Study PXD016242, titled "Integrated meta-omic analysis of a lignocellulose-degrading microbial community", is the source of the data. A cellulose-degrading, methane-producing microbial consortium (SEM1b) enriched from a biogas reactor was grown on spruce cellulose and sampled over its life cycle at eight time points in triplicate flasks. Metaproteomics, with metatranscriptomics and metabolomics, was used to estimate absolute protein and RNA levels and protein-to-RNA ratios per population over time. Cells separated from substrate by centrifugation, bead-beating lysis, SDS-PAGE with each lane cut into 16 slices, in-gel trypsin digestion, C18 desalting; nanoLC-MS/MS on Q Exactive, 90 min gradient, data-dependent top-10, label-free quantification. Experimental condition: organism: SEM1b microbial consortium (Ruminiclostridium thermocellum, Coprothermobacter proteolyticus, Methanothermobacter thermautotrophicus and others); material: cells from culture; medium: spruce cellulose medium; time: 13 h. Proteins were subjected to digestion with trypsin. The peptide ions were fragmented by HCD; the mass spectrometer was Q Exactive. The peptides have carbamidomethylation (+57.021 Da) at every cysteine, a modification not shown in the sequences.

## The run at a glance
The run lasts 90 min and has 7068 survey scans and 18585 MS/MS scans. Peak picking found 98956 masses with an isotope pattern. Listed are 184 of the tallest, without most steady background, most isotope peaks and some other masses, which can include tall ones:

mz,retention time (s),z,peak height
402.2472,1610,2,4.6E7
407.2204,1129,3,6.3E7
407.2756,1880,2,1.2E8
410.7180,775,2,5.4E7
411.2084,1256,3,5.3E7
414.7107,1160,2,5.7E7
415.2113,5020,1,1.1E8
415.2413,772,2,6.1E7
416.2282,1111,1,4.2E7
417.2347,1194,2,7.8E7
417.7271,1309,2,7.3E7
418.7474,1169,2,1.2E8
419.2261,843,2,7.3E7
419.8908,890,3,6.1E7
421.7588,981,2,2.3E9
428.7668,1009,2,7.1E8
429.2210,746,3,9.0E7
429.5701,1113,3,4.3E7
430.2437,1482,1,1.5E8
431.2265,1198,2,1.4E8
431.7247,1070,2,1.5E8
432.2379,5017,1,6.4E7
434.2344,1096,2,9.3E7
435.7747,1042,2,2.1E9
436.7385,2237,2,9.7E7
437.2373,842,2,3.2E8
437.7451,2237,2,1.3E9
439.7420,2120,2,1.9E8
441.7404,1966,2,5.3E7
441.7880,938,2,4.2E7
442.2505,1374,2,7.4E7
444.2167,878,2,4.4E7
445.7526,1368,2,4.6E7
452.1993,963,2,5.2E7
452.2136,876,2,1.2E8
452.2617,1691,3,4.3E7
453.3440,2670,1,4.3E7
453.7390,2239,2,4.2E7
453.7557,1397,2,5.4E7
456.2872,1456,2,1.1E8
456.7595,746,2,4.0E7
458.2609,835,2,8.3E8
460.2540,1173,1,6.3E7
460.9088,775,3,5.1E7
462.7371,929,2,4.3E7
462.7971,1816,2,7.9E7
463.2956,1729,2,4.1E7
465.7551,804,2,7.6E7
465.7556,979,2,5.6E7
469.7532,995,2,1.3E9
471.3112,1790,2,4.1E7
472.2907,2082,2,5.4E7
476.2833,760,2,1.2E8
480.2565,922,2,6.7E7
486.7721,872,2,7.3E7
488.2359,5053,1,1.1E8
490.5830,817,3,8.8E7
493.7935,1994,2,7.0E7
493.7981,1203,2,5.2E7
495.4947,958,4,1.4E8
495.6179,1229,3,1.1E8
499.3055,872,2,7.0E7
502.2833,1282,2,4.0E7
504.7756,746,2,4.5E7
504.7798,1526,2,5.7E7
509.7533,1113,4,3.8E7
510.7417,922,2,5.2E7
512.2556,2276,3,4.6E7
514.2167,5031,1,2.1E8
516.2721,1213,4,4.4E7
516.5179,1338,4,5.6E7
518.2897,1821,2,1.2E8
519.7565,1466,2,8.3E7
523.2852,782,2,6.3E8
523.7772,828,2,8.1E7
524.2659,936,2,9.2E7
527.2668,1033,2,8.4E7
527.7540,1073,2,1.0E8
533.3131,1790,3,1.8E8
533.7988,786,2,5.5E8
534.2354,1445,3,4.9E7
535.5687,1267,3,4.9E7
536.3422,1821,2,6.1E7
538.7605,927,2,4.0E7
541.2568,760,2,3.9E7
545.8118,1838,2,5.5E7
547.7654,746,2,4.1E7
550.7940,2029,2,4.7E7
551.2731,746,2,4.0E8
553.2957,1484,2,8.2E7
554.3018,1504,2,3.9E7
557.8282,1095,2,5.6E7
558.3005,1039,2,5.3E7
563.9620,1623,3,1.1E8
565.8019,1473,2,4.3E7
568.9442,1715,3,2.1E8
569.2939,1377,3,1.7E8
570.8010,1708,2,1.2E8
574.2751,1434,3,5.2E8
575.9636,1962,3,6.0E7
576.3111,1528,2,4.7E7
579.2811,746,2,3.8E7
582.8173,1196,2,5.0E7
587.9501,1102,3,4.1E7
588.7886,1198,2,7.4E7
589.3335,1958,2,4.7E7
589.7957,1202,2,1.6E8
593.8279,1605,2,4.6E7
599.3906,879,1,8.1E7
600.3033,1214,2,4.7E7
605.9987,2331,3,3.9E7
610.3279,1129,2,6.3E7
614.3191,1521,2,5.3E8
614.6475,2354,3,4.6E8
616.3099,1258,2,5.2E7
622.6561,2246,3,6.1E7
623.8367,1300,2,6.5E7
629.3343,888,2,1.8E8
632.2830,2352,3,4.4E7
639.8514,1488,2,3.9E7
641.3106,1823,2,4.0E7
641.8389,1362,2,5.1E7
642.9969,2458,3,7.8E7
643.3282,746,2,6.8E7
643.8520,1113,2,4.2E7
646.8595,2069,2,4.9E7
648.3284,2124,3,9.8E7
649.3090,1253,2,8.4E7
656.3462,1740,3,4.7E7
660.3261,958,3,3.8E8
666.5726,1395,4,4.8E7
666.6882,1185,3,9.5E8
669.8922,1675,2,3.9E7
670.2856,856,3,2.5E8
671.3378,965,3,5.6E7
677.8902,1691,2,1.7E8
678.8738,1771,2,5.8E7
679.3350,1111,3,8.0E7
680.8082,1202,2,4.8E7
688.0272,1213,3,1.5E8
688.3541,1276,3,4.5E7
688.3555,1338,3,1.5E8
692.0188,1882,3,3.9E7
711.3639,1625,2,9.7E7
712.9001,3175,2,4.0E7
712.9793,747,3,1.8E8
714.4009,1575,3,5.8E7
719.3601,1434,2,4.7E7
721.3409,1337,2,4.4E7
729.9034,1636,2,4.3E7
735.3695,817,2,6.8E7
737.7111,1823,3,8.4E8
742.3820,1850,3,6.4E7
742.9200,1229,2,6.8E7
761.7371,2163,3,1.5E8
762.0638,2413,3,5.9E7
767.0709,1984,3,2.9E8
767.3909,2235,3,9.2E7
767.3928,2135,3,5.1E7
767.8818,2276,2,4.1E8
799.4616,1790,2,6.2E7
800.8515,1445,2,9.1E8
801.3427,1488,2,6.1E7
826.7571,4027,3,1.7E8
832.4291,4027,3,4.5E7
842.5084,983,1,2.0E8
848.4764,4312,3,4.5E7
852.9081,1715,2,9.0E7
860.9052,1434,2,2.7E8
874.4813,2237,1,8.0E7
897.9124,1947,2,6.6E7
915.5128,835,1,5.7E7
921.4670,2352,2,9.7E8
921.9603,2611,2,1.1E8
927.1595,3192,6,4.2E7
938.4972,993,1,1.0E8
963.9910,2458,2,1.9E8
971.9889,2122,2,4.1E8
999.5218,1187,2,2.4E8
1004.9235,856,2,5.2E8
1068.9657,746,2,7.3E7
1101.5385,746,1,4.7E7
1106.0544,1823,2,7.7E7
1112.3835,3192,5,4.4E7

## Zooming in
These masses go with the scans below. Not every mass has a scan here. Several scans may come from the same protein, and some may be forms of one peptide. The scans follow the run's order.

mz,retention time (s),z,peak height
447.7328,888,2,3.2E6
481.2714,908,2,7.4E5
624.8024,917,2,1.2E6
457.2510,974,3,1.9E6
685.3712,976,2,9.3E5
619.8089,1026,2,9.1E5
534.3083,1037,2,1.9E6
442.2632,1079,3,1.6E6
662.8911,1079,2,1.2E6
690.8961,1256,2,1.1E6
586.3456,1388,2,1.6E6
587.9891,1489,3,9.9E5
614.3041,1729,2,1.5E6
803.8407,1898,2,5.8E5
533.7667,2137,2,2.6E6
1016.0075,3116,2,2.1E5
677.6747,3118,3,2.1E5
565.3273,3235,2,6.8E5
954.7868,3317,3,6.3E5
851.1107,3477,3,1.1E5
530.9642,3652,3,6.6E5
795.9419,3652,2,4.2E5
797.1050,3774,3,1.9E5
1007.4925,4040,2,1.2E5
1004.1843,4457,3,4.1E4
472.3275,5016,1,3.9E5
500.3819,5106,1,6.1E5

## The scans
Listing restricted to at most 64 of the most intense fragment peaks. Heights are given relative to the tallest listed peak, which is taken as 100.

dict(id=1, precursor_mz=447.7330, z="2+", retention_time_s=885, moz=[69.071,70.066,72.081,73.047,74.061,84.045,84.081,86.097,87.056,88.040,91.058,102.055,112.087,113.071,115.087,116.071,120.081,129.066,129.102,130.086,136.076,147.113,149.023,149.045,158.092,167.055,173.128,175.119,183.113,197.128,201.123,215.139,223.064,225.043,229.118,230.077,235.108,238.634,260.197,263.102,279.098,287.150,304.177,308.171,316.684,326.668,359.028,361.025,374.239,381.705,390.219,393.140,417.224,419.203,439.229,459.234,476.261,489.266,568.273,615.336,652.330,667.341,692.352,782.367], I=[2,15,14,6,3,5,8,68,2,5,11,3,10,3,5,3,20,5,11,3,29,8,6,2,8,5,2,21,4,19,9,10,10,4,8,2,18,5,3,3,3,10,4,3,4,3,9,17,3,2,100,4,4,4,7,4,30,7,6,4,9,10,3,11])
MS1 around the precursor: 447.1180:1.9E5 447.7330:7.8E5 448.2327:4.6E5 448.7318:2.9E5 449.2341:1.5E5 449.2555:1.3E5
Proposed sequence: DFRPGFR (45%)
Peak assignments: 175.119 [y1]; 476.261 [y4]; 238.634 [y4^2+]; 316.684 [y5^2+]; 390.219 [y6^2+]; 263.102 [b2]; 419.203 [b3]; 158.092 [y1-NH3]; 304.177 [y2-H2O]; 459.234 [y4-NH3]; 615.336 [y5-NH3]; 308.171 [y5-NH3^2+]; 381.705 [y6-NH3^2+]; 88.040 [a1]; 235.108 [a2]; 70.066 [immonium P]; 112.087 [immonium R-NH3]; 120.081 [immonium F]

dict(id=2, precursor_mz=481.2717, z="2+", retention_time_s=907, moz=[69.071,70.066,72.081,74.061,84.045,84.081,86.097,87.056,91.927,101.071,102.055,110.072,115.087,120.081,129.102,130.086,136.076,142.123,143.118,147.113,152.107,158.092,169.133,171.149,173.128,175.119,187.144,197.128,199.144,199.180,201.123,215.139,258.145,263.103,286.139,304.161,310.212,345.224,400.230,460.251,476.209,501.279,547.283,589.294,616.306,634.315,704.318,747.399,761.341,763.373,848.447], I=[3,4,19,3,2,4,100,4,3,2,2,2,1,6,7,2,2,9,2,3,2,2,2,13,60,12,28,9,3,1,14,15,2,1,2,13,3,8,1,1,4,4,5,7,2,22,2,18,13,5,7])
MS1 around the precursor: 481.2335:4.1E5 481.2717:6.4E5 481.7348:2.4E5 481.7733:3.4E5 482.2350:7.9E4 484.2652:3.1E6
Proposed sequence: ITISSDAVR (99%)
Peak assignments: 175.119 [y1]; 345.224 [y3]; 460.251 [y4]; 547.283 [y5]; 634.315 [y6]; 747.399 [y7]; 848.447 [y8]; 215.139 [b2]; 158.092 [y1-NH3]; 616.306 [y6-H2O]; 197.128 [b2-H2O]; 310.212 [b3-H2O]; 187.144 [a2]; 173.128 [internal IS-CO]; 201.123 [internal IS]; 286.139 [internal DAV]; 72.081 [immonium V]; 74.061 [immonium T]; 86.097 [immonium L/I]

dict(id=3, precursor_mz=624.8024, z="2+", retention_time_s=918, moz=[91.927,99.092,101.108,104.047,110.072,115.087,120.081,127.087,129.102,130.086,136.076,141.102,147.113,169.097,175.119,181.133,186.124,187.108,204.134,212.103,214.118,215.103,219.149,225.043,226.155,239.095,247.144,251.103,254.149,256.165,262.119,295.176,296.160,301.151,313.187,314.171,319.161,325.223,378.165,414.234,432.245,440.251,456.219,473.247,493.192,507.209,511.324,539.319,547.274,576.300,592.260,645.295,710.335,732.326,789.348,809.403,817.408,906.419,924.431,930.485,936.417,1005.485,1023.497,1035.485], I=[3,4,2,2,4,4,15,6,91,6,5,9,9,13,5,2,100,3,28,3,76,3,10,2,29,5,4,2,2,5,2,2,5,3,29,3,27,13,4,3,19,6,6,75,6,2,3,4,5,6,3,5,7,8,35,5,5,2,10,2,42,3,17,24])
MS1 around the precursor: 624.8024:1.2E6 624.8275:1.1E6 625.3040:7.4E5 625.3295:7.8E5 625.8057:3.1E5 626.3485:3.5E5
Proposed sequence: NVVFGSGDPNSR (99%)
Peak assignments: 175.119 [y1]; 473.247 [y4]; 645.295 [y6]; 732.326 [y7]; 789.348 [y8]; 936.417 [y9]; 1035.485 [y10]; 214.118 [b2]; 313.187 [b3]; 456.219 [y4-NH3]; 295.176 [b3-H2O]; 296.160 [b3-NH3]; 186.124 [a2]; 212.103 [internal PN]; 219.149 [internal VF-CO]; 247.144 [internal VF]; 120.081 [immonium F]
Probable second peptide in the scan: PKVDVYDINGK/2 at m/z 624.34, with 147.113 [y1]; 204.134 [y2]; 226.155 [b2]; 325.223 [b3]; 440.251 [b4]; 539.319 [b5]; 817.408 [b7]

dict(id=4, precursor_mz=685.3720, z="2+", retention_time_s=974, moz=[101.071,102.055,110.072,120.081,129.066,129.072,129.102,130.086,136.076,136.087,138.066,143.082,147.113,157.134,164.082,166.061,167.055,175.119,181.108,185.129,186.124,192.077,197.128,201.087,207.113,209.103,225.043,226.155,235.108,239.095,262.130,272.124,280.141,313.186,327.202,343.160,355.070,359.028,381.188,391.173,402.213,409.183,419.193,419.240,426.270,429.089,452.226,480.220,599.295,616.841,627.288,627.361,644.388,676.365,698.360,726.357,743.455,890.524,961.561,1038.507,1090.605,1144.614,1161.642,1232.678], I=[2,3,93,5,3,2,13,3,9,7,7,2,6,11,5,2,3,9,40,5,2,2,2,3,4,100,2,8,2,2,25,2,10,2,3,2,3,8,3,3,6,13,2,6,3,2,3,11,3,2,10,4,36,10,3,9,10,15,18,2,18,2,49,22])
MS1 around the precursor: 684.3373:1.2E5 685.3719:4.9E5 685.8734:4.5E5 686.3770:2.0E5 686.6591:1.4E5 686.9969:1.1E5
Proposed sequence: HAAEAFVPKPFR (99%)
Peak assignments: 175.119 [y1]; 419.240 [y3]; 644.388 [y5]; 743.455 [y6]; 890.524 [y7]; 961.561 [y8]; 1090.605 [y9]; 1161.642 [y10]; 1232.678 [y11]; 616.841 [y11^2+]; 209.103 [b2]; 280.141 [b3]; 409.183 [b4]; 480.220 [b5]; 627.288 [b6]; 726.357 [b7]; 402.213 [y3-NH3]; 627.361 [y5-NH3]; 1144.614 [y10-NH3]; 262.130 [b3-H2O]; 391.173 [b4-H2O]; 181.108 [a2]; 381.188 [a4]; 452.226 [a5]; 599.295 [a6]; 698.360 [a7]; 676.365 [parent-H2O^2+]; 143.082 [internal AA]; 197.128 [internal VP]; 201.087 [internal AE]; 226.155 [internal PK]; 272.124 [internal AAE]; 343.160 [internal AAEA]; 419.193 [internal AEAF]; 102.055 [immonium E]; 110.072 [immonium H]; 120.081 [immonium F]

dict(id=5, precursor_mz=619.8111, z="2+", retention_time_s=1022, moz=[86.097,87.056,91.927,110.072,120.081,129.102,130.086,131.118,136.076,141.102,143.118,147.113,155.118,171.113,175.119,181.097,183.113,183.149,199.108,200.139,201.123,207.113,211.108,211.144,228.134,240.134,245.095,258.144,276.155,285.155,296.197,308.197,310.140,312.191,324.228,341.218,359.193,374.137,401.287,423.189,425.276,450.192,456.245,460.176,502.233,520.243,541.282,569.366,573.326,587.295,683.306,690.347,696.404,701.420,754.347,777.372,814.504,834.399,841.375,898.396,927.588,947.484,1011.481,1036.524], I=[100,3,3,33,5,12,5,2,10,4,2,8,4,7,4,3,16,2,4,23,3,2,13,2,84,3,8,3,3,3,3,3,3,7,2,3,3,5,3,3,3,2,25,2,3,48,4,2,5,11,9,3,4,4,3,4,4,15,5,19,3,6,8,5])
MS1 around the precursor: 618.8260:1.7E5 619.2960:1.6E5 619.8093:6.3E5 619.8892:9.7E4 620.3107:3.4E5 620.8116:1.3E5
Proposed sequence: INIGSAYPM[+15.9949]EK (99%)
Peak assignments: 147.113 [y1]; 276.155 [y2]; 423.189 [y3]; 520.243 [y4]; 683.306 [y5]; 754.347 [y6]; 841.375 [y7]; 898.396 [y8]; 1011.481 [y9]; 228.134 [b2]; 341.218 [b3]; 129.102 [y1-H2O]; 130.086 [y1-NH3]; 258.144 [y2-H2O]; 359.193 [y3-CH4SO]; 456.245 [y4-CH4SO]; 502.233 [y4-H2O]; 690.347 [y6-CH4SO]; 777.372 [y7-CH4SO]; 834.399 [y8-CH4SO]; 947.484 [y9-CH4SO]; 211.108 [b2-NH3]; 200.139 [a2]; 143.118 [internal IG-CO]; 171.113 [internal IG]; 245.095 [internal PM[+15.9949]]; 285.155 [internal NIG]; 374.137 [internal PM[+15.9949]E]; 86.097 [immonium L/I]; 87.056 [immonium N]; 136.076 [immonium Y]

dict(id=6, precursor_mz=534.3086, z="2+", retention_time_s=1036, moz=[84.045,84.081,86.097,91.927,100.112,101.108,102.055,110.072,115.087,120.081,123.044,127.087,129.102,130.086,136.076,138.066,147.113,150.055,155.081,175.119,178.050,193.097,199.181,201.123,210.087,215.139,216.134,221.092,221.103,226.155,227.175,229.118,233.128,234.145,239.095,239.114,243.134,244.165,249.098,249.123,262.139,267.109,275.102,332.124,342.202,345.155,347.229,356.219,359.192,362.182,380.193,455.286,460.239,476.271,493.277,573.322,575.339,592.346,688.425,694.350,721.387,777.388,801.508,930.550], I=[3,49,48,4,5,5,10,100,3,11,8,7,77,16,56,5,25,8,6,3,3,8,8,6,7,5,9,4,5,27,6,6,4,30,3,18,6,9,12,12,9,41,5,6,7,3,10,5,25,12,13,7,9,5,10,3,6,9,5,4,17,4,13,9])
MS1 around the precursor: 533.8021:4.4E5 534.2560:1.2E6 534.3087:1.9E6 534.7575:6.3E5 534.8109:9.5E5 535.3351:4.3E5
Proposed sequence: HELIVELSK (99%)
Peak assignments: 147.113 [y1]; 234.145 [y2]; 347.229 [y3]; 476.271 [y4]; 575.339 [y5]; 688.425 [y6]; 801.508 [y7]; 930.550 [y8]; 267.109 [b2]; 380.193 [b3]; 493.277 [b4]; 592.346 [b5]; 721.387 [b6]; 129.102 [y1-H2O]; 130.086 [y1-NH3]; 216.134 [y2-H2O]; 249.098 [b2-H2O]; 362.182 [b3-H2O]; 239.114 [a2]; 199.181 [internal LI-CO]; 201.123 [internal LS]; 215.139 [internal EL-CO]; 227.175 [internal LI]; 229.118 [internal VE]; 243.134 [internal EL]; 342.202 [internal IVE]; 356.219 [internal ELI]; 455.286 [internal ELIV]; 84.045 [immonium E-H2O]; 84.081 [immonium K-NH3]; 86.097 [immonium L/I]; 101.108 [immonium K]; 102.055 [immonium E]; 110.072 [immonium H]

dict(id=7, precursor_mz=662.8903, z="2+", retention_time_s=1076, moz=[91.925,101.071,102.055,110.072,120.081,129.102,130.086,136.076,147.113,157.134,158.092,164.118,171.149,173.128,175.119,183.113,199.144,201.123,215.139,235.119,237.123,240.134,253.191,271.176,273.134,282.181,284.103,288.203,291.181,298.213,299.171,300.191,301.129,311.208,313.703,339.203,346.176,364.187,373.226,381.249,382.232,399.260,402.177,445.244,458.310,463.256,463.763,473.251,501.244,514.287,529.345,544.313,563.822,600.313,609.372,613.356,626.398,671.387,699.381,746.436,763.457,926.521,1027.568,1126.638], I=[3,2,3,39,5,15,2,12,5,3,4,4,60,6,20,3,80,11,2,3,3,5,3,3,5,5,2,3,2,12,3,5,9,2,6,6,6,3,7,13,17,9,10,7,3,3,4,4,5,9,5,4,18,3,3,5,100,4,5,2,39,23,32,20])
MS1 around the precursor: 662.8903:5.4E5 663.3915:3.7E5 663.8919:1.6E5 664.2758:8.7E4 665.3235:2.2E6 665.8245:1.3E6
Proposed sequence: VVVTYHPAAVLR (99%)
Peak assignments: 175.119 [y1]; 288.203 [y2]; 458.310 [y4]; 529.345 [y5]; 626.398 [y6]; 313.703 [y6^2+]; 763.457 [y7]; 382.232 [y7^2+]; 926.521 [y8]; 463.763 [y8^2+]; 1027.568 [y9]; 514.287 [y9^2+]; 1126.638 [y10]; 563.822 [y10^2+]; 613.356 [y11^2+]; 199.144 [b2]; 298.213 [b3]; 399.260 [b4]; 699.381 [b6]; 158.092 [y1-NH3]; 271.176 [y2-NH3]; 609.372 [y6-NH3]; 746.436 [y7-NH3]; 381.249 [b4-H2O]; 544.313 [b5-H2O]; 171.149 [a2]; 671.387 [a6]; 173.128 [internal VT-CO]; 183.113 [internal VT-H2O]; 201.123 [internal VT]; 235.119 [internal HP]; 240.134 [internal PAA]; 273.134 [internal YH-CO]; 282.181 [internal VVT-H2O]; 300.191 [internal VVT]; 301.129 [internal YH]; 339.203 [internal PAAV]; 346.176 [internal VTY-H2O]; 364.187 [internal VTY]; 402.177 [internal TYH]; 463.256 [internal VVTY]; 501.244 [internal VTYH]; 110.072 [immonium H]; 136.076 [immonium Y]

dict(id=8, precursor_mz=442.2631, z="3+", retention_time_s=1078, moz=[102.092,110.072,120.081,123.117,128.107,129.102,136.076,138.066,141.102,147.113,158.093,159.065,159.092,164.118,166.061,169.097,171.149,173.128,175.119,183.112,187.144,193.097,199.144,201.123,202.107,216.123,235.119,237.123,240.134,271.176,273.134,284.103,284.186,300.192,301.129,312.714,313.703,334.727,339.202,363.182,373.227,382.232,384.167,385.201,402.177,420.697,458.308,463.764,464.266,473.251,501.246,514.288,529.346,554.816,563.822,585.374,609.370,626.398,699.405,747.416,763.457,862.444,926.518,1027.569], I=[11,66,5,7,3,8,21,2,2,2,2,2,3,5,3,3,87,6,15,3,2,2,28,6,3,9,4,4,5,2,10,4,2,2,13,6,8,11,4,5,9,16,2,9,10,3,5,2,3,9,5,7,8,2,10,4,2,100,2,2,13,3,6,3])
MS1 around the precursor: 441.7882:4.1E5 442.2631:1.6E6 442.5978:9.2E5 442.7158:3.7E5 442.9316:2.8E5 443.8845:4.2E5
Same neutral mass as scan 7, at another charge and at about the same time. Recurring here: that scan's y6^2+, y7, y7^2+, y8, y8^2+, y9, y9^2+ and y10^2+.
Proposed sequence: VVVTYHPAAVLR (99%)
Peak assignments: 175.119 [y1]; 458.308 [y4]; 529.346 [y5]; 626.398 [y6]; 313.703 [y6^2+]; 763.457 [y7]; 382.232 [y7^2+]; 926.518 [y8]; 463.764 [y8^2+]; 1027.569 [y9]; 514.288 [y9^2+]; 563.822 [y10^2+]; 199.144 [b2]; 158.093 [y1-NH3]; 271.176 [y2-NH3]; 609.370 [y6-NH3]; 554.816 [y10-H2O^2+]; 171.149 [a2]; 141.102 [internal PA-CO]; 169.097 [internal PA]; 173.128 [internal VT-CO]; 183.112 [internal VT-H2O]; 201.123 [internal VT]; 235.119 [internal HP]; 240.134 [internal PAA]; 273.134 [internal YH-CO]; 300.192 [internal VVT]; 301.129 [internal YH]; 339.202 [internal PAAV]; 384.167 [internal TYH-H2O]; 402.177 [internal TYH]; 501.246 [internal VTYH]; 110.072 [immonium H]; 136.076 [immonium Y]

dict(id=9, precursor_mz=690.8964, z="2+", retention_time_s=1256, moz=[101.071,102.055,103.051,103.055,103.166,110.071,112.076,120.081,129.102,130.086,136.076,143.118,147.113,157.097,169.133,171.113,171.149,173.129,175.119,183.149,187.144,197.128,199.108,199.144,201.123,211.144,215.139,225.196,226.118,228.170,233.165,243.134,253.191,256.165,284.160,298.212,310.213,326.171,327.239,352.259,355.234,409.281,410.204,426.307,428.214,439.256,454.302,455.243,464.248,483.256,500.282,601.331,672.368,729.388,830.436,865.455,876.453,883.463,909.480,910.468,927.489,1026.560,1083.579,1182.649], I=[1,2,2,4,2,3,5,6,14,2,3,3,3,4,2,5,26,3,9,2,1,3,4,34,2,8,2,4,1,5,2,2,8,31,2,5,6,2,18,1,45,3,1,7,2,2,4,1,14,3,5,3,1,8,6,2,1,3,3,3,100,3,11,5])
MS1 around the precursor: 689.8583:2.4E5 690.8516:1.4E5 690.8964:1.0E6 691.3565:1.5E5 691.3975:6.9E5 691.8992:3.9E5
Proposed sequence: VVVGVPTGATPVER (99%)
Peak assignments: 175.119 [y1]; 500.282 [y4]; 601.331 [y5]; 672.368 [y6]; 729.388 [y7]; 830.436 [y8]; 927.489 [y9]; 464.248 [y9^2+]; 1026.560 [y10]; 1083.579 [y11]; 1182.649 [y12]; 199.144 [b2]; 298.212 [b3]; 355.234 [b4]; 454.302 [b5]; 483.256 [y4-NH3]; 909.480 [y9-H2O]; 910.468 [y9-NH3]; 455.243 [y9-H2O^2+]; 171.149 [a2]; 327.239 [a4]; 426.307 [a5]; 129.102 [internal VG-CO]; 157.097 [internal VG]; 169.133 [internal VP-CO]; 171.113 [internal PT-CO]; 197.128 [internal VP]; 199.108 [internal PT]; 256.165 [internal VVG]; 326.171 [internal PVE]; 428.214 [internal PTGAT]; 102.055 [immonium E]

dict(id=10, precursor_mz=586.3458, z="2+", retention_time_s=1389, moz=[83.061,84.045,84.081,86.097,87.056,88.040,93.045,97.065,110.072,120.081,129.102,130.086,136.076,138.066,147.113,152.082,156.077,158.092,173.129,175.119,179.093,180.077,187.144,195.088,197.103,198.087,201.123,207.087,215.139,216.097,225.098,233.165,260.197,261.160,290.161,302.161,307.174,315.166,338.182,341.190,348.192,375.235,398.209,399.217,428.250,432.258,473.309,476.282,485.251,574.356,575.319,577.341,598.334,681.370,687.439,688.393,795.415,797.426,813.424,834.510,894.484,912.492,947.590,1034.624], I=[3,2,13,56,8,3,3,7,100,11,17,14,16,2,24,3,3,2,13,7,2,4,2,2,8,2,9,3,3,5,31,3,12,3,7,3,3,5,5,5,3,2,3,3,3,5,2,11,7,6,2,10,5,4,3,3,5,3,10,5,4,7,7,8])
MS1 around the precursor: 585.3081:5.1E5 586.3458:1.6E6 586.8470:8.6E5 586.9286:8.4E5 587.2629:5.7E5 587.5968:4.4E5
Proposed sequence: HSLFITNVIK (99%)
Peak assignments: 147.113 [y1]; 260.197 [y2]; 473.309 [y4]; 574.356 [y5]; 687.439 [y6]; 834.510 [y7]; 947.590 [y8]; 1034.624 [y9]; 225.098 [b2]; 338.182 [b3]; 485.251 [b4]; 598.334 [b5]; 813.424 [b7]; 912.492 [b8]; 129.102 [y1-H2O]; 130.086 [y1-NH3]; 207.087 [b2-H2O]; 681.370 [b6-H2O]; 341.190 [b6-H2O^2+]; 795.415 [b7-H2O]; 398.209 [b7-H2O^2+]; 894.484 [b8-H2O]; 197.103 [a2]; 577.341 [parent-H2O^2+]; 173.129 [internal SL-CO]; 187.144 [internal IT-CO]; 198.087 [internal TN-H2O]; 201.123 [internal SL]; 215.139 [internal IT]; 216.097 [internal TN]; 233.165 [internal LF-CO]; 261.160 [internal LF]; 315.166 [internal TNV]; 348.192 [internal SLF]; 428.250 [internal ITNV]; 84.081 [immonium K-NH3]; 86.097 [immonium L/I]; 87.056 [immonium N]; 110.072 [immonium H]; 120.081 [immonium F]

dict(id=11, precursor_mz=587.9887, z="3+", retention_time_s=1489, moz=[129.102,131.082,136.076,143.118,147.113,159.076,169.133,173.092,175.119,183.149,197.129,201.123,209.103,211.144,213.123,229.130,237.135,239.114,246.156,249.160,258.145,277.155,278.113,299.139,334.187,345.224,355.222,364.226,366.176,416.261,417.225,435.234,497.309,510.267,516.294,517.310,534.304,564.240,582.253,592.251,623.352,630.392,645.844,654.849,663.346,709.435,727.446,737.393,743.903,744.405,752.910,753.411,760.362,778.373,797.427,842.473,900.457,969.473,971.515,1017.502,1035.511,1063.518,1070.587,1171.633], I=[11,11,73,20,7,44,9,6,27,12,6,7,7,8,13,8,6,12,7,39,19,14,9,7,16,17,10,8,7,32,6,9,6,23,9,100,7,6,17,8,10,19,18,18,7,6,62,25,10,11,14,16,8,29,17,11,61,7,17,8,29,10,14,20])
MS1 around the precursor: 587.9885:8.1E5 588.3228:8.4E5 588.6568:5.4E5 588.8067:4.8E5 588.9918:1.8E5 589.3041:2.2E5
Proposed sequence: TGVPVHTVEDPLTAVAR (99%)
Peak assignments: 175.119 [y1]; 246.156 [y2]; 345.224 [y3]; 416.261 [y4]; 517.310 [y5]; 630.392 [y6]; 727.446 [y7]; 364.226 [y7^2+]; 842.473 [y8]; 971.515 [y9]; 1070.587 [y10]; 1171.633 [y11]; 654.849 [y12^2+]; 752.910 [y14^2+]; 159.076 [b2]; 258.145 [b3]; 1035.511 [b10]; 229.130 [y2-NH3]; 709.435 [y7-H2O]; 355.222 [y7-H2O^2+]; 645.844 [y12-H2O^2+]; 743.903 [y14-H2O^2+]; 1017.502 [b10-H2O]; 131.082 [a2]; 169.133 [internal VP-CO]; 173.092 [internal TA]; 183.149 [internal PL-CO]; 197.129 [internal VP]; 201.123 [internal TV]; 211.144 [internal PL]; 237.135 [internal VH]; 239.114 [internal HT]; 334.187 [internal PVH]; 435.234 [internal PVHT]; 534.304 [internal PVHTV]; 663.346 [internal PVHTVE]; 744.405 [y14-H2O^2+ isotope]; 753.411 [y14^2+ isotope]

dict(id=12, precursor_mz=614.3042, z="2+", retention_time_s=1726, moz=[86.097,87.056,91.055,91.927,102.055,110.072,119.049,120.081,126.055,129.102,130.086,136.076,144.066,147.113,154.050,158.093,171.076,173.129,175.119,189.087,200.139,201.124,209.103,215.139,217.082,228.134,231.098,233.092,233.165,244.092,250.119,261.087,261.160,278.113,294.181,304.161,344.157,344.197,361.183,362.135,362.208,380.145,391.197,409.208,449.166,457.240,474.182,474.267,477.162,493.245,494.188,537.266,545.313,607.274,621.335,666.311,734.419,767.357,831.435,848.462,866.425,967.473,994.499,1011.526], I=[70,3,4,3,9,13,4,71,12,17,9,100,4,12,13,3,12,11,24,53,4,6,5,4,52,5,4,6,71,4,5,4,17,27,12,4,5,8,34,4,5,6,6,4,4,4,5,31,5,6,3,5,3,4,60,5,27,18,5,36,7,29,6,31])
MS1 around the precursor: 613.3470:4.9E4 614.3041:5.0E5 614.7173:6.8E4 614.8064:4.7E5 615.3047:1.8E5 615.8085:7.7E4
Proposed sequence: SEYNLFIGER (99%)
Peak assignments: 175.119 [y1]; 304.161 [y2]; 361.183 [y3]; 474.267 [y4]; 621.335 [y5]; 734.419 [y6]; 848.462 [y7]; 1011.526 [y8]; 217.082 [b2]; 380.145 [b3]; 494.188 [b4]; 607.274 [b5]; 158.093 [y1-NH3]; 344.157 [y3-NH3]; 457.240 [y4-NH3]; 831.435 [y7-NH3]; 994.499 [y8-NH3]; 362.135 [b3-H2O]; 477.162 [b4-NH3]; 189.087 [a2]; 200.139 [internal NL-CO]; 228.134 [internal NL]; 250.119 [internal YN-CO]; 278.113 [internal YN]; 391.197 [internal YNL]; 86.097 [immonium L/I]; 87.056 [immonium N]; 102.055 [immonium E]; 120.081 [immonium F]; 136.076 [immonium Y]
Probable second peptide in the scan: FITVTEQDFK/2 at m/z 614.32, with 147.113 [y1]; 261.160 [b2]; 294.181 [y2]; 362.208 [b3]; 409.208 [y3]; 537.266 [y4]; 666.311 [y5]; 767.357 [y6]; 866.425 [y7]; 967.473 [y8]

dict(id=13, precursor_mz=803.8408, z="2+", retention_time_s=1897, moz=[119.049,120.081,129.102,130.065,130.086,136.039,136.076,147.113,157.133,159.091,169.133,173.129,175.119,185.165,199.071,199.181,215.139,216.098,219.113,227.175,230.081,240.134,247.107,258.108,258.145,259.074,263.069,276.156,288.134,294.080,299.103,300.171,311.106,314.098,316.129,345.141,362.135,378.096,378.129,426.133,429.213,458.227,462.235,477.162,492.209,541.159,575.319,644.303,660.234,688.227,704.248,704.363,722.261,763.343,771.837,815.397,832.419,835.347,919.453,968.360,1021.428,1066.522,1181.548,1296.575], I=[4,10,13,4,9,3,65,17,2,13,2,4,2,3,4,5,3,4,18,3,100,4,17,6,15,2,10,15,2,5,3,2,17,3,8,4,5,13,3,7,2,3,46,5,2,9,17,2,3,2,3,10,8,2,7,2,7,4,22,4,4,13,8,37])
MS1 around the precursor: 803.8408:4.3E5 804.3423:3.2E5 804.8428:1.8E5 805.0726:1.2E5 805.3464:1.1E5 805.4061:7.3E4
Proposed sequence: YM[+15.9949]DDFSQEIWEK (99%)
Peak assignments: 147.113 [y1]; 276.156 [y2]; 462.235 [y3]; 575.319 [y4]; 704.363 [y5]; 832.419 [y6]; 919.453 [y7]; 1066.522 [y8]; 1181.548 [y9]; 1296.575 [y10]; 311.106 [b2]; 426.133 [b3]; 541.159 [b4]; 688.227 [b5]; 129.102 [y1-H2O]; 130.086 [y1-NH3]; 258.145 [y2-H2O]; 815.397 [y6-NH3]; 247.107 [b2-CH4SO]; 362.135 [b3-CH4SO]; 477.162 [b4-CH4SO]; 968.360 [b8-CH4SO]; 660.234 [a5]; 771.837 [parent-CH4SO^2+]; 216.098 [internal SQ]; 258.108 [internal QE]; 263.069 [internal M[+15.9949]D]; 288.134 [internal WE-CO]; 300.171 [internal IW]; 316.129 [internal WE]; 345.141 [internal SQE]; 378.096 [internal M[+15.9949]DD]; 378.129 [internal DDF]; 429.213 [internal EIW]; 458.227 [internal SQEI]; 492.209 [internal FSQE]; 120.081 [immonium F]; 136.076 [immonium Y]; 159.091 [immonium W]

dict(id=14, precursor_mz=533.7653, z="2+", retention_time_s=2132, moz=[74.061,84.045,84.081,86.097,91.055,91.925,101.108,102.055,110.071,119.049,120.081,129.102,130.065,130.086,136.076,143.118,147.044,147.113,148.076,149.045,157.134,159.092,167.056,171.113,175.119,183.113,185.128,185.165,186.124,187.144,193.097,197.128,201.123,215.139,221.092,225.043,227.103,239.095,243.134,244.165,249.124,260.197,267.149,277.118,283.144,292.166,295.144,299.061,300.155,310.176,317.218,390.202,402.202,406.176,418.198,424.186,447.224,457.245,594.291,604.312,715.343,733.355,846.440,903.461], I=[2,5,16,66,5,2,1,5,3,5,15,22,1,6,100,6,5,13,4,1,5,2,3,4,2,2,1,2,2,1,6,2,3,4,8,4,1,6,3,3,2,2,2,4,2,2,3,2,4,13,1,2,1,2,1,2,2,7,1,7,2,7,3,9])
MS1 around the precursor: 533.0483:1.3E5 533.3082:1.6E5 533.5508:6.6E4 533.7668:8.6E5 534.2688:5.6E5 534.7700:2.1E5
Proposed sequence: YGIEFFYK (99%)
Peak assignments: 147.113 [y1]; 310.176 [y2]; 457.245 [y3]; 604.312 [y4]; 733.355 [y5]; 846.440 [y6]; 903.461 [y7]; 221.092 [b2]; 129.102 [y1-H2O]; 130.086 [y1-NH3]; 292.166 [y2-H2O]; 715.343 [y5-H2O]; 193.097 [a2]; 143.118 [internal GI-CO]; 171.113 [internal GI]; 215.139 [internal IE-CO]; 243.134 [internal IE]; 249.124 [internal EF-CO]; 267.149 [internal FF-CO]; 277.118 [internal EF]; 295.144 [internal FF]; 300.155 [internal GIE]; 390.202 [internal IEF]; 406.176 [internal EFF-H2O]; 424.186 [internal EFF]; 447.224 [internal GIEF]; 84.045 [immonium E-H2O]; 84.081 [immonium K-NH3]; 86.097 [immonium L/I]; 101.108 [immonium K]; 102.055 [immonium E]; 120.081 [immonium F]; 136.076 [immonium Y]

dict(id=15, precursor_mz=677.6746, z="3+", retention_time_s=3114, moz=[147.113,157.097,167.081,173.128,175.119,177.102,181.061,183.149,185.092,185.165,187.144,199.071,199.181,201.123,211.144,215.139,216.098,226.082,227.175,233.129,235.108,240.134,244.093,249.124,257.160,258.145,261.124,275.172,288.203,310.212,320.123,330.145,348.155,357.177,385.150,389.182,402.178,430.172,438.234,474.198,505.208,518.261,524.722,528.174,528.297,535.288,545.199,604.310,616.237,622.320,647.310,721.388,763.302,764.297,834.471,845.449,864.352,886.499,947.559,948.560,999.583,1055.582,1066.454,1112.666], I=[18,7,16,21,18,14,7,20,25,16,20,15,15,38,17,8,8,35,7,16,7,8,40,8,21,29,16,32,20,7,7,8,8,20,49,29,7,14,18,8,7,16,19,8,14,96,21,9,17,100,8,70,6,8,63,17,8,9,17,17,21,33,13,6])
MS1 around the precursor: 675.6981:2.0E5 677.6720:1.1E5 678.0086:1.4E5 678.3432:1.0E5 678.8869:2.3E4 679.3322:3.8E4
Proposed sequence: ENGFDAFTTTLLVSPYQK (99%)
Peak assignments: 147.113 [y1]; 275.172 [y2]; 438.234 [y3]; 535.288 [y4]; 622.320 [y5]; 721.388 [y6]; 834.471 [y7]; 947.559 [y8]; 244.093 [b2]; 257.160 [y2-H2O]; 258.145 [y2-NH3]; 518.261 [y4-NH3]; 604.310 [y5-H2O]; 226.082 [b2-H2O]; 430.172 [b4-H2O]; 545.199 [b5-H2O]; 616.237 [b6-H2O]; 763.302 [b7-H2O]; 864.352 [b8-H2O]; 1066.454 [b10-H2O]; 216.098 [a2]; 157.097 [internal SP-CO]; 167.081 [internal SP-H2O]; 185.092 [internal SP]; 187.144 [internal TL-CO]; 199.181 [internal LL-CO]; 215.139 [internal TL]; 227.175 [internal LL]; 233.129 [internal PY-CO]; 249.124 [internal FT]; 261.124 [internal PY]; 320.123 [internal GFD]; 330.145 [internal SPY-H2O]; 348.155 [internal SPY]; 389.182 [internal PYQ]; 948.560 [y8 isotope]

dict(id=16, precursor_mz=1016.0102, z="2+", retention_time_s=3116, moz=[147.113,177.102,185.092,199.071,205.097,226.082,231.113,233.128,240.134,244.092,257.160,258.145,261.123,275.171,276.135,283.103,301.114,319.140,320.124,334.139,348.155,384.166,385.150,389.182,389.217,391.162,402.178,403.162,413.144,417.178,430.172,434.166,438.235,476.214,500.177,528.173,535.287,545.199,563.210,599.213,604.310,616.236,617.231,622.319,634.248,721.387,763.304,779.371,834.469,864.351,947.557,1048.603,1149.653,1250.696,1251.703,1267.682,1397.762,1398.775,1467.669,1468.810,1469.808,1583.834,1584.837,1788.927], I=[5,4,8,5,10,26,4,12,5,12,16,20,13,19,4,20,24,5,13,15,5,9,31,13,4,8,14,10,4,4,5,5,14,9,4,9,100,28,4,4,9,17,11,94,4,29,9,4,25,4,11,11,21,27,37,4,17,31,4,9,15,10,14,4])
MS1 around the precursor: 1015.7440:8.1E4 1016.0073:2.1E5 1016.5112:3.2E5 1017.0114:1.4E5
The same neutral mass as scan 15, in a different charge state and at about the same time. Recurring here: scan 15's y1, y2, y3, y4, y5, y6, y7 and y8.
Proposed sequence: ENGFDAFTTTLLVSPYQK (99%)
Peak assignments: 147.113 [y1]; 275.171 [y2]; 438.235 [y3]; 535.287 [y4]; 622.319 [y5]; 721.387 [y6]; 834.469 [y7]; 947.557 [y8]; 1048.603 [y9]; 1149.653 [y10]; 1250.696 [y11]; 1397.762 [y12]; 1468.810 [y13]; 1583.834 [y14]; 244.092 [b2]; 301.114 [b3]; 563.210 [b5]; 634.248 [b6]; 257.160 [y2-H2O]; 258.145 [y2-NH3]; 604.310 [y5-H2O]; 226.082 [b2-H2O]; 283.103 [b3-H2O]; 430.172 [b4-H2O]; 545.199 [b5-H2O]; 616.236 [b6-H2O]; 763.304 [b7-H2O]; 864.351 [b8-H2O]; 177.102 [internal GF-CO]; 185.092 [internal SP]; 205.097 [internal GF]; 233.128 [internal PY-CO]; 261.123 [internal PY]; 319.140 [internal NGF]; 320.124 [internal GFD]; 334.139 [internal FDA]; 348.155 [internal SPY]; 389.182 [internal PYQ]; 391.162 [internal GFDA]; 434.166 [internal NGFD]; 476.214 [internal SPYQ]; 1251.703 [y11 isotope]; 1469.808 [y13 isotope]; 1584.837 [y14 isotope]

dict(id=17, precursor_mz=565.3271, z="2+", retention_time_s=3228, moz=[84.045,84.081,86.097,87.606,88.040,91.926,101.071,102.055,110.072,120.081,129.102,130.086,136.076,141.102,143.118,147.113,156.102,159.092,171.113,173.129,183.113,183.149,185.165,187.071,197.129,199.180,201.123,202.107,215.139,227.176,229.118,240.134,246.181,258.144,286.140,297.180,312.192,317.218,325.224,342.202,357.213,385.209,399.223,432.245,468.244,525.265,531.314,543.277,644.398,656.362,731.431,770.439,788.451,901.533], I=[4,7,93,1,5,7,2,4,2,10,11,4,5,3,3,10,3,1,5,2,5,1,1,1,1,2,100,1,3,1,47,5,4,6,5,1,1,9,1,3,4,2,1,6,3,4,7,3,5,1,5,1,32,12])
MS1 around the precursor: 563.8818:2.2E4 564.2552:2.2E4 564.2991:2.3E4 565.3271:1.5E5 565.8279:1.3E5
Proposed sequence: DLLGSIVDAVK (99%)
Peak assignments: 147.113 [y1]; 246.181 [y2]; 317.218 [y3]; 432.245 [y4]; 531.314 [y5]; 644.398 [y6]; 731.431 [y7]; 788.451 [y8]; 901.533 [y9]; 229.118 [b2]; 342.202 [b3]; 399.223 [b4]; 129.102 [y1-H2O]; 130.086 [y1-NH3]; 357.213 [y7-H2O^2+]; 770.439 [y8-H2O]; 468.244 [b5-H2O]; 88.040 [a1]; 201.123 [a2]; 143.118 [internal LG-CO]; 171.113 [internal LG]; 187.071 [internal DA]; 199.180 [internal LL-CO]; 227.176 [internal LL]; 240.134 [internal LGS-H2O]; 258.144 [internal LGS]; 286.140 [internal VDA]; 385.209 [internal VDAV]; 84.081 [immonium K-NH3]; 86.097 [immonium L/I]

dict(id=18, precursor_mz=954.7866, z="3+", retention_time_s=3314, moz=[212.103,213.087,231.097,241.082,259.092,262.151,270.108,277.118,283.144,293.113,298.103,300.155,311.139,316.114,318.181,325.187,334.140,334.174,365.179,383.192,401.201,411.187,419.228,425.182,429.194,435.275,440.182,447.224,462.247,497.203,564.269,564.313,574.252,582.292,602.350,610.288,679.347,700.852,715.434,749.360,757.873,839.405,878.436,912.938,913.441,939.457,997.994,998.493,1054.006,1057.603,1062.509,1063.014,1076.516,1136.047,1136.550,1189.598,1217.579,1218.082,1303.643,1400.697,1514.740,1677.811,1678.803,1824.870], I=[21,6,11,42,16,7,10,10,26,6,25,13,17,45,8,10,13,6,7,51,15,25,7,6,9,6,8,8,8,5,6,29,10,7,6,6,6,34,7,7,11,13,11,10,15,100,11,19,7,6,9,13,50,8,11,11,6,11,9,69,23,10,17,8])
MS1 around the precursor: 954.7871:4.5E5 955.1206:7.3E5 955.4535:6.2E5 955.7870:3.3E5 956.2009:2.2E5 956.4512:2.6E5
Proposed sequence: EEGIYFEGLFYNPNIHPYDEFIR (99%)
Peak assignments: 435.275 [y3]; 564.313 [y4]; 679.347 [y5]; 939.457 [y7]; 1076.516 [y8]; 1189.598 [y9]; 1303.643 [y10]; 1400.697 [y11]; 700.852 [y11^2+]; 1514.740 [y12]; 757.873 [y12^2+]; 1677.811 [y13]; 839.405 [y13^2+]; 1824.870 [y14]; 912.938 [y14^2+]; 997.994 [y16^2+]; 1062.509 [y17^2+]; 1136.047 [y18^2+]; 1217.579 [y19^2+]; 259.092 [b2]; 316.114 [b3]; 429.194 [b4]; 749.360 [y12-NH3^2+]; 1054.006 [y17-NH3^2+]; 241.082 [b2-H2O]; 298.103 [b3-H2O]; 411.187 [b4-H2O]; 574.252 [b5-H2O]; 231.097 [a2]; 401.201 [a4]; 212.103 [internal NP]; 277.118 [internal FE]; 283.144 [internal YF-CO]; 300.155 [internal EGI]; 311.139 [internal YF]; 318.181 [internal GLF]; 325.187 [internal PNI]; 334.140 [internal FEG]; 334.174 [internal GIY]; 425.182 [internal FYN]; 440.182 [internal YFE]; 447.224 [internal FEGL]; 462.247 [internal PNIH]; 497.203 [internal YFEG]; 913.441 [y14^2+ isotope]; 998.493 [y16^2+ isotope]; 1063.014 [y17^2+ isotope]; 1136.550 [y18^2+ isotope]; 1218.082 [y19^2+ isotope]; 1678.803 [y13 isotope]

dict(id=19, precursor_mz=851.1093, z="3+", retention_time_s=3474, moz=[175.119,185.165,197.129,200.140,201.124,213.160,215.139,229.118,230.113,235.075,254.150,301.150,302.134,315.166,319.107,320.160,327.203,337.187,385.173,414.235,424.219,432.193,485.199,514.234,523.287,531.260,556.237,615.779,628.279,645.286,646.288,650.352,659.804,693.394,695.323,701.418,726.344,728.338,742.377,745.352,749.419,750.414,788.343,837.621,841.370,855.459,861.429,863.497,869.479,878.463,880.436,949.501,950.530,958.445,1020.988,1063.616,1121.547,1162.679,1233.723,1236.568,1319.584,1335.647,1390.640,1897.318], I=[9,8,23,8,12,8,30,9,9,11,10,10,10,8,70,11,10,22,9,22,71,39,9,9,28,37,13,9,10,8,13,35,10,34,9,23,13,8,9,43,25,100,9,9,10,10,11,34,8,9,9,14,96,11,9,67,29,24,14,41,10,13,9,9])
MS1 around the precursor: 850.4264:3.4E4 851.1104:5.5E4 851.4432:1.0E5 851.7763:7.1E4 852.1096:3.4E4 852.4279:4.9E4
Proposed sequence: GNM[+15.9949]IVDVGGGTTEAAVISLGGLVSW[+3.9949]K (90%)
Peak assignments: 337.187 [y2]; 424.219 [y3]; 523.287 [y4]; 693.394 [y6]; 750.414 [y7]; 863.497 [y8]; 950.530 [y9]; 1063.616 [y10]; 1162.679 [y11]; 1233.723 [y12]; 319.107 [b3]; 432.193 [b4]; 531.260 [b5]; 646.288 [b6]; 745.352 [b7]; 320.160 [y2-NH3]; 514.234 [b5-NH3]; 628.279 [b6-H2O]; 185.165 [internal IV-CO]; 201.124 [internal IS]; 213.160 [internal IV]; 302.134 [internal TEA]; 315.166 [internal SLGG]; 327.203 [internal GGLV]

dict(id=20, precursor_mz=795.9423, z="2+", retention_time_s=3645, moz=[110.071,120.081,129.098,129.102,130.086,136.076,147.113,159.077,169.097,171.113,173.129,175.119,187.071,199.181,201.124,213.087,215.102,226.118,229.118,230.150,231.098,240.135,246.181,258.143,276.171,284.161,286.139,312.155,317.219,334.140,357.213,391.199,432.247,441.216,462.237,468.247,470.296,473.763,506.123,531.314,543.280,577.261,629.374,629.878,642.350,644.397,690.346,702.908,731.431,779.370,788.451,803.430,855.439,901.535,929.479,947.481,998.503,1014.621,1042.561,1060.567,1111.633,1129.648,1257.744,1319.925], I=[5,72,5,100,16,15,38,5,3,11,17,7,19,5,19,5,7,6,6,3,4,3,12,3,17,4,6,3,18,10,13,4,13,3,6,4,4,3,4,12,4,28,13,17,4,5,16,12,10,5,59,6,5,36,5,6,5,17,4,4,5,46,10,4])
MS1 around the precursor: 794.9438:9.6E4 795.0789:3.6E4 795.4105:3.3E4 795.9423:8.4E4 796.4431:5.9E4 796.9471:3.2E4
Against scan 17, the neutral mass is about 461.23 Da heavier. The peaks in common include that scan's y2, y3, y4, y5, y6, y7, y8 and y9. Moved by the same mass: scan 17's b2 to 690.346 (b6 here), b3 to 803.430 (b7 here).
Proposed sequence: DAFKDLLGSIVDAVK (99%)
Peak assignments: 147.113 [y1]; 246.181 [y2]; 317.219 [y3]; 432.247 [y4]; 531.314 [y5]; 644.397 [y6]; 731.431 [y7]; 788.451 [y8]; 901.535 [y9]; 1014.621 [y10]; 1129.648 [y11]; 1257.744 [y12]; 629.374 [y12^2+]; 702.908 [y13^2+]; 187.071 [b2]; 334.140 [b3]; 462.237 [b4]; 577.261 [b5]; 690.346 [b6]; 803.430 [b7]; 947.481 [b9]; 1060.567 [b10]; 129.102 [y1-H2O]; 130.086 [y1-NH3]; 357.213 [y7-H2O^2+]; 1111.633 [y11-H2O]; 929.479 [b9-H2O]; 1042.561 [b10-H2O]; 159.077 [a2]; 171.113 [internal LG]; 173.129 [internal SI-CO]; 201.124 [internal SI]; 215.102 [internal VD]; 229.118 [internal DL]; 240.135 [internal LGS-H2O]; 258.143 [internal LGS]; 276.171 [internal FK]; 286.139 [internal VDA]; 391.199 [internal FKD]; 470.296 [internal KDLL]; 120.081 [immonium F]; 629.878 [y12^2+ isotope]

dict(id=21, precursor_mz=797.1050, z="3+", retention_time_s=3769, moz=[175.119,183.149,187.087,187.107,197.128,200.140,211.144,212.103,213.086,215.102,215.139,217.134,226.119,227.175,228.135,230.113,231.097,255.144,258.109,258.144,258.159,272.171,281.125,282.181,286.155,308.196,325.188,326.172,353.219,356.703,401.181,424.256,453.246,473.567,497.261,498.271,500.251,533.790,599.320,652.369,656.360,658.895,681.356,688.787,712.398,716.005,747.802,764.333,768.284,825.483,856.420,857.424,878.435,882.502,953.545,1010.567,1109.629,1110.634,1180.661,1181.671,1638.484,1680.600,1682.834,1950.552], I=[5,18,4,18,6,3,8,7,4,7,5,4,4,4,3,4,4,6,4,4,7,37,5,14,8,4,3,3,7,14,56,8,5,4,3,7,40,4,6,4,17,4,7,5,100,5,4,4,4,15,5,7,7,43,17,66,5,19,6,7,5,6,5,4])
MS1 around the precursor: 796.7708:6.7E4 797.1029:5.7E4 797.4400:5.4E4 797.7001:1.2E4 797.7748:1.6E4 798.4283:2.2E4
Proposed sequence: DVWVVQEPLAAAVGAGLPITEPR with an M+1 precursor (99%)
Peak assignments: 175.119 [y1]; 272.171 [y2]; 712.398 [y6]; 356.703 [y6^2+]; 825.483 [y7]; 882.502 [y8]; 953.545 [y9]; 1010.567 [y10]; 1109.629 [y11]; 1180.661 [y12]; 215.102 [b2]; 401.181 [b3]; 500.251 [b4]; 599.320 [b5]; 856.420 [b7]; 255.144 [y2-NH3]; 187.107 [a2]; 183.149 [internal PL-CO]; 197.128 [internal IT-H2O]; 200.140 [internal VQ-CO]; 211.144 [internal PL]; 213.086 [internal TE-H2O]; 215.139 [internal IT]; 228.135 [internal VQ]; 230.113 [internal QE-CO]; 231.097 [internal TE]; 258.109 [internal QE]; 258.159 [internal VW-CO]; 282.181 [internal PLA]; 286.155 [internal VW]; 353.219 [internal PLAA]; 424.256 [internal PLAAA]; 857.424 [b7 isotope]; 1110.634 [y11 isotope]; 1181.671 [y12 isotope]

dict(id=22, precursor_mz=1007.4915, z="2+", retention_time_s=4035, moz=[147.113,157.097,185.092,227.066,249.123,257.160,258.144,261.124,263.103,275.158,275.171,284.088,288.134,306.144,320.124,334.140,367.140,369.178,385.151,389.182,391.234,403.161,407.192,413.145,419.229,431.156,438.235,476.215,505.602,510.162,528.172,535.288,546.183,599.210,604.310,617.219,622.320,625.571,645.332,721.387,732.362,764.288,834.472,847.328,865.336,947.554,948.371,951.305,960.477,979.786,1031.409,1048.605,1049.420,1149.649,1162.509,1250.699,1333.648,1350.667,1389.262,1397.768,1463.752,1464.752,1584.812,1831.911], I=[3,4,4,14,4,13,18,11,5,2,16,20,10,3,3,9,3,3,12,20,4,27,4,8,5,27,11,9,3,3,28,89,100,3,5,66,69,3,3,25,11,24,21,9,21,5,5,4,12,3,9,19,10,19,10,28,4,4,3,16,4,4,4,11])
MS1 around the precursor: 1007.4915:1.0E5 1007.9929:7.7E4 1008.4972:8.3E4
Against scan 15, this peptide measures about 17.03 Da lighter. Recurring here: scan 15's y1, y2, y3, y4, y5, y6, y7 and y8. Shifted by that mass: that scan's b2 to 227.066.
Proposed sequence: EN[-17.0265]GFDAFTTTLLVSPYQK (75%)
Peak assignments: 147.113 [y1]; 275.171 [y2]; 438.235 [y3]; 535.288 [y4]; 622.320 [y5]; 721.387 [y6]; 834.472 [y7]; 947.554 [y8]; 1048.605 [y9]; 1149.649 [y10]; 1250.699 [y11]; 1397.768 [y12]; 227.066 [b2]; 284.088 [b3]; 431.156 [b4]; 546.183 [b5]; 617.219 [b6]; 764.288 [b7]; 865.336 [b8]; 257.160 [y2-H2O]; 258.144 [y2-NH3]; 604.310 [y5-H2O]; 413.145 [b4-H2O]; 528.172 [b5-H2O]; 599.210 [b6-H2O]; 847.328 [b8-H2O]; 948.371 [b9-H2O]; 1049.420 [b10-H2O]; 1162.509 [b11-H2O]; 403.161 [a4]; 157.097 [internal SP-CO]; 185.092 [internal SP]; 249.123 [internal FT]; 261.124 [internal PY]; 263.103 [internal FD]; 320.124 [internal GFD]; 334.140 [internal FDA]; 389.182 [internal PYQ]; 476.215 [internal SPYQ]

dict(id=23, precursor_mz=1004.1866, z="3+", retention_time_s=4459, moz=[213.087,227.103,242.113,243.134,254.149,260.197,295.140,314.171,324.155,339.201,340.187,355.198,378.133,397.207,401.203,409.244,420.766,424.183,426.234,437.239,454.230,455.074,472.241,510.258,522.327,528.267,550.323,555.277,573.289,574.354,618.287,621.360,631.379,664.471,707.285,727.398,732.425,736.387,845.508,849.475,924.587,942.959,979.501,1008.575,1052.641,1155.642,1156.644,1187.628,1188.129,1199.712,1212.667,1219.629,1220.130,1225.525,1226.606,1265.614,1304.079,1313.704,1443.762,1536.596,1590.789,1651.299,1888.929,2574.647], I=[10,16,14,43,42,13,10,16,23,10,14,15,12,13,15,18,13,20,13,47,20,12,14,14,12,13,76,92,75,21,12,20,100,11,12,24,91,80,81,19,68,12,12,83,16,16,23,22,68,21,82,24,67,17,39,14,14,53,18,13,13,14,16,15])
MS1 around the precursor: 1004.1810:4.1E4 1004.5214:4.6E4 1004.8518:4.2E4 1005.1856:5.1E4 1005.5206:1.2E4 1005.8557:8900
Proposed sequence: GTLEATPPELISDIMETGFYLTGGGSLLK (90%)
Peak assignments: 260.197 [y2]; 574.354 [y6]; 631.379 [y7]; 732.425 [y8]; 845.508 [y9]; 1008.575 [y10]; 1155.642 [y11]; 1212.667 [y12]; 1313.704 [y13]; 1888.929 [y18]; 1219.629 [y23^2+]; 401.203 [b4]; 472.241 [b5]; 573.289 [b6]; 254.149 [b3-H2O]; 454.230 [b5-H2O]; 555.277 [b6-H2O]; 227.103 [internal PE]; 243.134 [internal LE]; 314.171 [internal LEA]; 324.155 [internal PPE]; 340.187 [internal PEL]; 437.239 [internal PPEL]; 550.323 [internal PPELI]; 1156.644 [y11 isotope]; 1220.130 [y23^2+ isotope]

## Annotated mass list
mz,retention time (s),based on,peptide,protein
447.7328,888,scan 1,DFRPGFR (only a guess),"queH, if the peptide is right"
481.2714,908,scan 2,ITISSDAVR,mreB
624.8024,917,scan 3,NVVFGSGDPNSR,Type-4 uracil-DNA glycosylase (B5Y8I5)
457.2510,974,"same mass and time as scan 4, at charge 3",HAAEAFVPKPFR,Type-4 uracil-DNA glycosylase (B5Y8I5)
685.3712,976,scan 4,HAAEAFVPKPFR,Type-4 uracil-DNA glycosylase (B5Y8I5)
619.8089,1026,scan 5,INIGSAYPM[+15.9949]EK,mreB
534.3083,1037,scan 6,HELIVELSK,queH
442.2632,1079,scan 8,VVVTYHPAAVLR,Type-4 uracil-DNA glycosylase (B5Y8I5)
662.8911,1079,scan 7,VVVTYHPAAVLR,Type-4 uracil-DNA glycosylase (B5Y8I5)
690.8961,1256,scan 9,VVVGVPTGATPVER,mreB
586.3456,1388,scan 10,HSLFITNVIK,Type-4 uracil-DNA glycosylase (B5Y8I5)
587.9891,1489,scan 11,TGVPVHTVEDPLTAVAR,mreB
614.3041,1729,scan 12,SEYNLFIGER,mreB
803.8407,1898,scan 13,YM[+15.9949]DDFSQEIWEK,queH
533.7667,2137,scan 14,YGIEFFYK,queH
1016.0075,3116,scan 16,ENGFDAFTTTLLVSPYQK,queH
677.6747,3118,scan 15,ENGFDAFTTTLLVSPYQK,queH
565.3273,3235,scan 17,DLLGSIVDAVK,mreB
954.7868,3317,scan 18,EEGIYFEGLFYNPNIHPYDEFIR,queH
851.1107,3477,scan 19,GNM[+15.9949]IVDVGGGTTEAAVISLGGLVSW[+3.9949]K,mreB
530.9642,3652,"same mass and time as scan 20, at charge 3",DAFKDLLGSIVDAVK,mreB
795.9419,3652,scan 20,DAFKDLLGSIVDAVK,mreB
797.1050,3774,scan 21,DVWVVQEPLAAAVGAGLPITEPR with an M+1 precursor,mreB
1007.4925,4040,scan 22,EN[-17.0265]GFDAFTTTLLVSPYQK (uncertain),"queH, if the peptide is right"
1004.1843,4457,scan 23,GTLEATPPELISDIMETGFYLTGGGSLLK,mreB
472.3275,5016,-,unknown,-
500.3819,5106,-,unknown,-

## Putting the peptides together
- Scans 2, 5, 9, 11, 12, 17, 19, 20, 21 and 23: 10 peptides of Cell shape-determining protein MreB (mreB, B5Y7Z0, Coprothermobacter proteolyticus). These scans cover residues 101-114, 128-176, 195-204, 211-221, 239-291 and 301-317 of its 335 residues.
- Scans 3, 4, 7, 8 and 10: 4 peptides of Type-4 uracil-DNA glycosylase (COPRO5265_0734, B5Y8I5, Coprothermobacter proteolyticus). These scans cover residues 27-38, 77-86, 125-136 and 153-164 of its 186 residues.
- Scans 6, 13, 14, 15, 16 and 18: 5 peptides of Epoxyqueuosine reductase QueH (queH, A3DBU5, Acetivibrio thermocellus). These scans cover residues 22-44, 62-73, 99-125 and 131-138 of its 181 residues. Scans 1 and 22 may belong here too.